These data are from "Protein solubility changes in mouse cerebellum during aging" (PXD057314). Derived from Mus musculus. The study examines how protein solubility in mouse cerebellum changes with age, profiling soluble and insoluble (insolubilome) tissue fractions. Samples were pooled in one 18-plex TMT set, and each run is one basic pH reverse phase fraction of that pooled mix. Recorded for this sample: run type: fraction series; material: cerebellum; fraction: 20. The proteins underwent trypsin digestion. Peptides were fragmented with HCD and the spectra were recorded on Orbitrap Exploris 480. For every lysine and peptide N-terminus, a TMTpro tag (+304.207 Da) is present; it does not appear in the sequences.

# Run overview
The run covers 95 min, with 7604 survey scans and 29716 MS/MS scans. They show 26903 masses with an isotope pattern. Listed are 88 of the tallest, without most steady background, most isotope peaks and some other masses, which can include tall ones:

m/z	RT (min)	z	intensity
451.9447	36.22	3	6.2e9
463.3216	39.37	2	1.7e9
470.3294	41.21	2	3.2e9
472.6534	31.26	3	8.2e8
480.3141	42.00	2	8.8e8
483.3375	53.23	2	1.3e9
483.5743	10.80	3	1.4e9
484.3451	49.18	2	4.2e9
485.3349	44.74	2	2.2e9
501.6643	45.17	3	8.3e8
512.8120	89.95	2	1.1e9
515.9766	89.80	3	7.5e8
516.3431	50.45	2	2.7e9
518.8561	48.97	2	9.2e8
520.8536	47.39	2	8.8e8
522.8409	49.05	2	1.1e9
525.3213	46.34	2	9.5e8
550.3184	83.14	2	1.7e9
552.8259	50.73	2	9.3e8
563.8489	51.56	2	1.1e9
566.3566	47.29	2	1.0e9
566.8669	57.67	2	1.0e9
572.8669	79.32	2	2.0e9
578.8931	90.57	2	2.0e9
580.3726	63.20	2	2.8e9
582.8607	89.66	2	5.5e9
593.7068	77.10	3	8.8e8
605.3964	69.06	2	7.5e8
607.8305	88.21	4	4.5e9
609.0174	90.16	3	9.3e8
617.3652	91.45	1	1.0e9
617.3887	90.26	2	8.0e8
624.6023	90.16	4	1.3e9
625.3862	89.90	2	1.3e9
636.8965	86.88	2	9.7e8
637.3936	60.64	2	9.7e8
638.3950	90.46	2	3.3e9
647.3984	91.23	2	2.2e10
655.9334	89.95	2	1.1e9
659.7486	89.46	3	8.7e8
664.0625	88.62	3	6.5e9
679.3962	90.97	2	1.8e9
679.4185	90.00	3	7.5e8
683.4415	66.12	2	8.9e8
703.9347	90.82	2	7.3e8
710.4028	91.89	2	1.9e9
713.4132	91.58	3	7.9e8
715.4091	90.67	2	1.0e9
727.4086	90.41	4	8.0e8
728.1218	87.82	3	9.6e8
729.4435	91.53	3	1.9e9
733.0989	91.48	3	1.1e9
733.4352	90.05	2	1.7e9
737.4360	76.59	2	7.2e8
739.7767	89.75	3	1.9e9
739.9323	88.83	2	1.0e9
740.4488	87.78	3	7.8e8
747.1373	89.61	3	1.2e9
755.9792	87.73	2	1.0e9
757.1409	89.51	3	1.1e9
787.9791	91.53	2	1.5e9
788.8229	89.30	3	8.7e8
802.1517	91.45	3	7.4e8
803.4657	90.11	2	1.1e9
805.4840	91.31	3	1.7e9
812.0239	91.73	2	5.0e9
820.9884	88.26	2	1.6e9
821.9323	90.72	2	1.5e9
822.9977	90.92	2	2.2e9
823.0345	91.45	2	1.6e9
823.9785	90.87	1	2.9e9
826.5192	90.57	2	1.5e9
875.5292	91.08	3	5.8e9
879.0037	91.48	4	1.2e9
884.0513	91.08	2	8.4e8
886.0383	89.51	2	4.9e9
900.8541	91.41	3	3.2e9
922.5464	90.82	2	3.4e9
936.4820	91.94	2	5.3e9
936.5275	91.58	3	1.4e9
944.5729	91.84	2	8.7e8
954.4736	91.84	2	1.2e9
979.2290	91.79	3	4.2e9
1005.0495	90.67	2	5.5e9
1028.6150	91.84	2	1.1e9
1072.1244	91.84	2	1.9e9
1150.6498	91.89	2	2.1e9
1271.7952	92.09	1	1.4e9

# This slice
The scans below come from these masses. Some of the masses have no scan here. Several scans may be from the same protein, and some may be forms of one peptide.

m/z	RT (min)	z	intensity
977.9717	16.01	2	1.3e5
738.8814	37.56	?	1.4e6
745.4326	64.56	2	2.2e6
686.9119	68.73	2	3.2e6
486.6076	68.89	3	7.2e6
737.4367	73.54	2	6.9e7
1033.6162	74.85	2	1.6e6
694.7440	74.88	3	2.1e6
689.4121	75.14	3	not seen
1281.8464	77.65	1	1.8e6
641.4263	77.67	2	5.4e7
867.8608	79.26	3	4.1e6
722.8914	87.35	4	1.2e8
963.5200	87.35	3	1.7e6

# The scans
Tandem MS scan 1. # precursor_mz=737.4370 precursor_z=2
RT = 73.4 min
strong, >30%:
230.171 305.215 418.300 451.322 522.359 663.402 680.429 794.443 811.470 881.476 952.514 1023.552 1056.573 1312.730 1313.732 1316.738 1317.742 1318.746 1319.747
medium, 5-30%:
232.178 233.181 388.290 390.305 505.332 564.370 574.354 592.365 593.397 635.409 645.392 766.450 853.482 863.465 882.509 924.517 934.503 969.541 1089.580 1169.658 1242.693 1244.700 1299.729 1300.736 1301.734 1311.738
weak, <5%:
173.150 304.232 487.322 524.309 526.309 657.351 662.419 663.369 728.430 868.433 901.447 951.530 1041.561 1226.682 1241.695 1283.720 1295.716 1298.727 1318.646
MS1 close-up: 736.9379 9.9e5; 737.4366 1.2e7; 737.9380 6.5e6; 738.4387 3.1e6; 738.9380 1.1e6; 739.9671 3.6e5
Proposed peptide: LSSAMSAAK (99%)
What each peak is:
y1: 451.322
y2: 522.359
y3: 593.397
y4: 680.429
y5: 811.470
y6: 882.509
y7: 969.541
y8: 1056.573
b1: 418.300
b2: 505.332
b3: 592.365
b4: 663.402
b5: 794.443
b6: 881.476
b7: 952.514
b8: 1023.552
y4-18: 662.419
y7-18: 951.530
b2-18: 487.322
b3-18: 574.354
b4-18: 645.392
b6-18: 863.465
b7-18: 934.503
a1: 390.305
a3: 564.370
a4: 635.409
a5: 766.450
a6: 853.482
a7: 924.517
precursor-18^2: 728.430
intact tag: 305.215

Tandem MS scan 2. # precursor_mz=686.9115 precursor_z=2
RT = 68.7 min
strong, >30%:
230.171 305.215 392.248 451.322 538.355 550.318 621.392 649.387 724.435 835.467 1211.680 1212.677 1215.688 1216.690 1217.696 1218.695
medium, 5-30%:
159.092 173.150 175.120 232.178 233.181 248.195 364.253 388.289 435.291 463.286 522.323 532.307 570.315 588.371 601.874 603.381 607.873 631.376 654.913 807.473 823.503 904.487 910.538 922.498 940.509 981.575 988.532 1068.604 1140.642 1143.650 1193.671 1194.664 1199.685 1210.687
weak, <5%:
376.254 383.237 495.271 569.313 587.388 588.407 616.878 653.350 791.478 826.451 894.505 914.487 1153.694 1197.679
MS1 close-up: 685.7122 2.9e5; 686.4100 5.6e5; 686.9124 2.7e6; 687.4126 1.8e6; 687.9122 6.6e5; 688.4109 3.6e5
Proposed peptide: SASVWSK (99%)
What each peak is:
y1: 451.322
y2: 538.355
y3: 724.435
y4: 823.503
y5: 910.538
y6: 981.575
b1: 392.248
b2: 463.286
b3: 550.318
b4: 649.387
b5: 835.467
b6: 922.498
b3-18: 532.307
b4-18: 631.376
b6-18: 904.487
a1: 364.253
a2: 435.291
a3: 522.323
a4: 621.392
a5: 807.473
a6: 894.505
immonium W: 159.092
intact tag: 305.215

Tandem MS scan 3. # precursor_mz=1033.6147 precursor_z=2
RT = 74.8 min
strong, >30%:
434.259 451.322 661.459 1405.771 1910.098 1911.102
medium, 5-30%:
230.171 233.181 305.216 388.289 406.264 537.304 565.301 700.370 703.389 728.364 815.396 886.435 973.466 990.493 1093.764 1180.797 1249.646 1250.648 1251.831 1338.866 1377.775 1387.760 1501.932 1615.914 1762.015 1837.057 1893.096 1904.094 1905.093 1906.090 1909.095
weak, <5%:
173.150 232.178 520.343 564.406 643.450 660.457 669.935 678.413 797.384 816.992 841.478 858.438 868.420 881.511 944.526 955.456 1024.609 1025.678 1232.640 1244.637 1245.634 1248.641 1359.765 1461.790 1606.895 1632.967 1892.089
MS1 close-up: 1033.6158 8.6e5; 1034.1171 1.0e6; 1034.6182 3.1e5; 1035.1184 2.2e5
Proposed peptide: EMYSASKPLK (99%)
What each peak is:
y1: 451.322
y2: 564.406
y3: 661.459
y4: 1093.764
y5: 1180.797
y6: 1251.831
y7: 1338.866
y7^2: 669.935
y8: 1501.932
y9: 1632.967
y9^2: 816.992
b1: 434.259
b2: 565.301
b3: 728.364
b4: 815.396
b5: 886.435
b6: 973.466
b7: 1405.771
b7^2: 703.389
b9: 1615.914
y3-18: 643.450
b4-18: 797.384
b5-18: 868.420
b6-18: 955.456
b7-18: 1387.760
a1: 406.264
a2: 537.304
a3: 700.370
a5: 858.438
a7: 1377.775
precursor-18^2: 1024.609
SK internal: 520.343
SASK internal: 678.413
intact tag: 305.216

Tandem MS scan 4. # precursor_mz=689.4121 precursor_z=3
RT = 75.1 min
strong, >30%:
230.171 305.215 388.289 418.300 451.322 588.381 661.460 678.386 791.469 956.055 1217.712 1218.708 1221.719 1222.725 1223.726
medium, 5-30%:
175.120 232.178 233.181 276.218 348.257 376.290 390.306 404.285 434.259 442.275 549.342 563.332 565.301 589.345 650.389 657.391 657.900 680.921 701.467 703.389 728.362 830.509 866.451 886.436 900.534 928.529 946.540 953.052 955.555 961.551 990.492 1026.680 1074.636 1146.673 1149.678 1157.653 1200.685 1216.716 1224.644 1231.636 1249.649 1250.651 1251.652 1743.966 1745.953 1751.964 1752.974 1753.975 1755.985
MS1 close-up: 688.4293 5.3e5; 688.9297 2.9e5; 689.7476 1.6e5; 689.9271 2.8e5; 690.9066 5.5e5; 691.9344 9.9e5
Same neutral mass as scan 3, at another charge and at about the same time. The peaks in common include that scan's b1, b2, b3, b5, b7^2, y1 and y3.
Proposed peptide: EMYSASKPLK (98%)
What each peak is:
y1: 451.322
y3: 661.460
b1: 434.259
b2: 565.301
b3: 728.362
b5: 886.436
b7^2: 703.389
intact tag: 305.215

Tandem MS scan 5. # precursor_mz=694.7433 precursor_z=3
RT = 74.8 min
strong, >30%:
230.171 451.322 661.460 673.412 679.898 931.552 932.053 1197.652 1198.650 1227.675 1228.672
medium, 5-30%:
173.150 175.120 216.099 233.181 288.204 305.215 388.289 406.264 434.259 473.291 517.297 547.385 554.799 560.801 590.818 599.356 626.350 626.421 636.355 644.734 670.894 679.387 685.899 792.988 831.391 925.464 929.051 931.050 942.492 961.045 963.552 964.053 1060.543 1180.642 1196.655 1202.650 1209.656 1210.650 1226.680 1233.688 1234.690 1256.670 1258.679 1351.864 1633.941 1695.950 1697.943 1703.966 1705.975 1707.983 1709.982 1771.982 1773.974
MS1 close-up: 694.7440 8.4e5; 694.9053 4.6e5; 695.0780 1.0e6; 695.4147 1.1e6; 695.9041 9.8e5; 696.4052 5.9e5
Relative to scan 3, this peptide measures about 15.99 Da heavier. The peaks in common include scan 3's b1, y1 and y3. Moved by the same mass: that scan's b4 to 831.391.
Proposed peptide: EM(+15.99)YSASKPLK (90%)
What each peak is:
y1: 451.322
y3: 661.460
y4^2: 547.385
y6^2: 626.421
b1: 434.259
b4: 831.391
b2-64: 517.297
b6-64: 925.464
a1: 406.264
precursor-64^3: 673.412
intact tag: 305.215

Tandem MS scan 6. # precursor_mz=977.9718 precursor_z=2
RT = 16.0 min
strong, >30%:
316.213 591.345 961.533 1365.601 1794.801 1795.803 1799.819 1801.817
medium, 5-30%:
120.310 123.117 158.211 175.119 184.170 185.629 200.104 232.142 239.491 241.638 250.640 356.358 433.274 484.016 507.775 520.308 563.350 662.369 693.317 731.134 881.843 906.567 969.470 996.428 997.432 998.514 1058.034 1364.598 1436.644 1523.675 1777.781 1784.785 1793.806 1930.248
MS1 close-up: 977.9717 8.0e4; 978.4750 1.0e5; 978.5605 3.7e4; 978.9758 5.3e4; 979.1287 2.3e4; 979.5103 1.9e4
Proposed peptide: QSAPAAESSESTSGEGR (90%)
What each peak is:
y1: 175.119
y2: 232.142
y7: 693.317
y10: 996.428
y14: 1364.598
b1: 433.274
b2: 520.308
b3: 591.345
a3: 563.350

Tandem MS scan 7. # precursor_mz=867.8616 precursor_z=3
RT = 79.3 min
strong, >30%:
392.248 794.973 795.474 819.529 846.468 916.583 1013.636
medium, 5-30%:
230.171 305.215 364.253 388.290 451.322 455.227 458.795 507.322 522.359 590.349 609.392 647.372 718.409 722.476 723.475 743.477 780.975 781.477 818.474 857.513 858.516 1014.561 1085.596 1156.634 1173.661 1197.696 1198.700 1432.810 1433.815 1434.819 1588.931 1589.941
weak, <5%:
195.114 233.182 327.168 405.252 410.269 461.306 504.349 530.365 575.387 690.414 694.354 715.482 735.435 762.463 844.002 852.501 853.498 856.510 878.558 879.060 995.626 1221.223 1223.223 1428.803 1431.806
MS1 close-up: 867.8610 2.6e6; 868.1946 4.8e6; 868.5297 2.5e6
Proposed peptide: SPTGAQPAAAKPPPLSAK (99%)
What each peak is:
y1: 451.322
y2: 522.359
y3: 609.392
y4: 722.476
y5: 819.529
y5^2: 410.269
y6: 916.583
y6^2: 458.795
y7: 1013.636
y7^2: 507.322
y8^2: 723.475
y12^2: 878.558
b1: 392.248
b3: 590.349
b4: 647.372
b5: 718.409
b6: 846.468
b8: 1014.561
b9: 1085.596
b10: 1156.634
b11: 1588.931
b11^2: 794.973
y2-18: 504.349
y7-18: 995.626
a1: 364.253
a2: 461.306
a5: 690.414
a6: 818.474
PP internal: 195.114
PTGA internal: 327.168
PPPL internal: 405.252
PTGAQ internal: 455.227
KP internal: 530.365
AAK internal: 575.387
PAAAK internal: 743.477
intact tag: 305.215
b11^2 isotope: 795.474
y12^2 isotope: 879.060
b11 isotope: 1589.941

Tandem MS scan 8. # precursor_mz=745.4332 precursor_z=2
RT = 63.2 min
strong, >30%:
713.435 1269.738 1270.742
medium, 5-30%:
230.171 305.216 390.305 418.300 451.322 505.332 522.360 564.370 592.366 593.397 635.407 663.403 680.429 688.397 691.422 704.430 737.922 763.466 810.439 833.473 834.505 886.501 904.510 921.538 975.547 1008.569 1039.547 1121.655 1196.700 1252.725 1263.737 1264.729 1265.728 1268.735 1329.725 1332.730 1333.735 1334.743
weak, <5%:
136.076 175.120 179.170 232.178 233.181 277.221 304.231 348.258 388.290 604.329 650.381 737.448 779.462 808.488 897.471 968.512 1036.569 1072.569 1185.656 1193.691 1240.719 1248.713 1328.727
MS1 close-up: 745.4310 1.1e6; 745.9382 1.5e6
Compared with scan 1, the neutral mass is about 15.99 Da heavier. Shared peaks include that scan's b1, b2, b3, b4, y1, y2, y3 and y4. Moved by the same mass: that scan's b5 to 810.439, b6 to 897.471, b7 to 968.512, b8 to 1039.547, y8 to 1072.569.
Proposed peptide: LSSAM(+15.99)SAAK (99%)
What each peak is:
y1: 451.322
y2: 522.360
y3: 593.397
y4: 680.429
y8: 1072.569
b1: 418.300
b2: 505.332
b3: 592.366
b4: 663.403
b5: 810.439
b6: 897.471
b7: 968.512
b8: 1039.547
y5-64: 763.466
y6-64: 834.505
y7-64: 921.538
y8-64: 1008.569
b6-64: 833.473
b7-64: 904.510
b8-64: 975.547
a1: 390.305
a3: 564.370
a4: 635.407
precursor-64^2: 713.435
intact tag: 305.216

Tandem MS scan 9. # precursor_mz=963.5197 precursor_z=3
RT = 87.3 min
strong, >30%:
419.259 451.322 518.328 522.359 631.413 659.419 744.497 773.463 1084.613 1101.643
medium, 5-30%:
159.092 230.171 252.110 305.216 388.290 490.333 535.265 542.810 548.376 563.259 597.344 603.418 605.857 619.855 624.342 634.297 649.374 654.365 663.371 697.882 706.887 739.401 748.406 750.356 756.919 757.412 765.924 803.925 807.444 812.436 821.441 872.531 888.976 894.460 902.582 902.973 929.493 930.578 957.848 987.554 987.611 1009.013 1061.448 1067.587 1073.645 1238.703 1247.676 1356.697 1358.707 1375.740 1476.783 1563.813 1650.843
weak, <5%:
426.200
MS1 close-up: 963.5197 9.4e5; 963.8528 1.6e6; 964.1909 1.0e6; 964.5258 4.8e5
Proposed peptide: NVIIWGNHSSTQYPDVNHAK (99%)
What each peak is:
y1: 451.322
y2: 522.359
y3: 659.419
y4: 773.463
y5: 872.531
y6: 987.554
y7: 1084.613
y7^2: 542.810
y8: 1247.676
y8^2: 624.342
y9: 1375.740
y10: 1476.783
y11: 1563.813
y12: 1650.843
y13^2: 894.460
b1: 419.259
b2: 518.328
b3: 631.413
b4: 744.497
b5: 930.578
b7: 1101.643
b8: 1238.703
b8^2: 619.855
b9^2: 663.371
b10^2: 706.887
b11^2: 757.412
b12^2: 821.441
b13^2: 902.973
b15^2: 1009.013
y7-17: 1067.587
y9-17: 1358.707
b9-18^2: 654.365
b10-18^2: 697.882
b11-18^2: 748.406
b12-18^2: 812.436
a2: 490.333
a3: 603.418
a5: 902.582
a7: 1073.645
precursor-17^3: 957.848
NH internal: 252.110
PDVN internal: 426.200
PDVNH internal: 563.259
PDVNHA internal: 634.297
immonium W: 159.092
intact tag: 305.216

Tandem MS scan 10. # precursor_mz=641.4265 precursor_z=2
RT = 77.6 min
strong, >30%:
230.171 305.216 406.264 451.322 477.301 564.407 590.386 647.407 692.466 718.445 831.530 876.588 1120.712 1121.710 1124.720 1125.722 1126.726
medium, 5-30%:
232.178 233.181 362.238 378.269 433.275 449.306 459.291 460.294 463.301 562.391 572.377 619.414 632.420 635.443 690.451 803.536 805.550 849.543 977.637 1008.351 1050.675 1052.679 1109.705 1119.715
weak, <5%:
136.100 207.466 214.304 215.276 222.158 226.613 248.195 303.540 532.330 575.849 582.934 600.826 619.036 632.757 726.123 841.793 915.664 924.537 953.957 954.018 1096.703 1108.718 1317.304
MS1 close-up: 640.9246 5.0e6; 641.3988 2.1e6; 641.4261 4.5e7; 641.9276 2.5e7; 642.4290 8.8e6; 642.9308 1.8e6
Proposed peptide: TAIGALK (99%)
What each peak is:
y1: 451.322
y2: 564.407
y3: 635.443
y4: 692.466
y5: 805.550
y6: 876.588
b1: 406.264
b2: 477.301
b3: 590.386
b4: 647.407
b5: 718.445
b6: 831.530
b2-18: 459.291
b3-18: 572.377
a1: 378.269
a2: 449.306
a3: 562.391
a4: 619.414
a5: 690.451
a6: 803.536
precursor-18^2: 632.420
intact tag: 305.216

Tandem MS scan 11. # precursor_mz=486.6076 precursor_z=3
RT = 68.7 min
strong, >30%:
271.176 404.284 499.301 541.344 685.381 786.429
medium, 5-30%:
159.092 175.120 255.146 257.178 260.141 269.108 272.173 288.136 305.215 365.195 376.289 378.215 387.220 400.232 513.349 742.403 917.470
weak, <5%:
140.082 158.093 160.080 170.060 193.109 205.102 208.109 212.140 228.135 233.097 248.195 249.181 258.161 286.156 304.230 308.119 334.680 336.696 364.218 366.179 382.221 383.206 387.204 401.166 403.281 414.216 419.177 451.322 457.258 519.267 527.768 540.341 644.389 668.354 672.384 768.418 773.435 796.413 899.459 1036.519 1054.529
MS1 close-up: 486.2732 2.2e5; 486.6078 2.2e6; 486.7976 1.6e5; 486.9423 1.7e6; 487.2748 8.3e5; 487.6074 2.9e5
Proposed peptide: VHMTWVQPR (99%)
What each peak is:
y1: 175.120
y2: 272.173
y3: 400.232
y4: 499.301
y5: 685.381
y6: 786.429
y7: 917.470
y8: 1054.529
y8^2: 527.768
b1: 404.284
b2: 541.344
b2^2: 271.176
b3: 672.384
b3^2: 336.696
b4: 773.435
b4^2: 387.220
y1-17: 158.093
y2-17: 255.146
y3-18: 382.221
y3-17: 383.206
y5-17: 668.354
y5-17^2: 334.680
y6-18: 768.418
y7-18: 899.459
y8-18: 1036.519
b4-18^2: 378.215
a1: 376.289
a2: 513.349
a3: 644.389
MT-28 internal: 205.102
VQ internal: 228.135
MT internal: 233.097
WV-28 internal: 258.161
TW-28 internal: 260.141
HM internal: 269.108
WV internal: 286.156
TW internal: 288.136
TWV internal: 387.204
MTW-18 internal: 401.166
WVQ internal: 414.216
MTW internal: 419.177
immonium W: 159.092
intact tag: 305.215

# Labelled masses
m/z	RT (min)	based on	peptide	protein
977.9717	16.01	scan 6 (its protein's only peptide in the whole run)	QSAPAAESSESTSGEGR	Srfbp1 (rests on one peptide)
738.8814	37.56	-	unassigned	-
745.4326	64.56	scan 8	LSSAM(+15.99)SAAK	Mdh1
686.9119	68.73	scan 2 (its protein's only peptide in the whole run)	SASVWSK	Tnrc6b (rests on one peptide)
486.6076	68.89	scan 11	VHMTWVQPR	Psmd13
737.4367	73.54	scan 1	LSSAMSAAK	Mdh1
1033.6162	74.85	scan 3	EMYSASKPLK	Ahcy
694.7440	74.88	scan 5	EM(+15.99)YSASKPLK	Ahcy
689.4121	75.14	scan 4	EMYSASKPLK	Ahcy
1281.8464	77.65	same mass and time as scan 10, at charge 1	TAIGALK	Psmd13
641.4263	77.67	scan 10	TAIGALK	Psmd13
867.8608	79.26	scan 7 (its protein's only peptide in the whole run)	SPTGAQPAAAKPPPLSAK	Irf2bp2 (rests on one peptide)
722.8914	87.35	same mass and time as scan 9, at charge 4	NVIIWGNHSSTQYPDVNHAK	Mdh1
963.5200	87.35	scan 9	NVIIWGNHSSTQYPDVNHAK	Mdh1

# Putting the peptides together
- Scans 1, 8 and 9: 2 peptides of Malate dehydrogenase, cytoplasmic (Mdh1, P14152). These scans cover residues 180-199 and 240-248 of its 334 residues.
- Scans 10 and 11: 2 peptides of 26S proteasome non-ATPase regulatory subunit 13 (Psmd13, Q9WVJ2). These scans cover residues 116-122 and 331-339 of its 376 residues.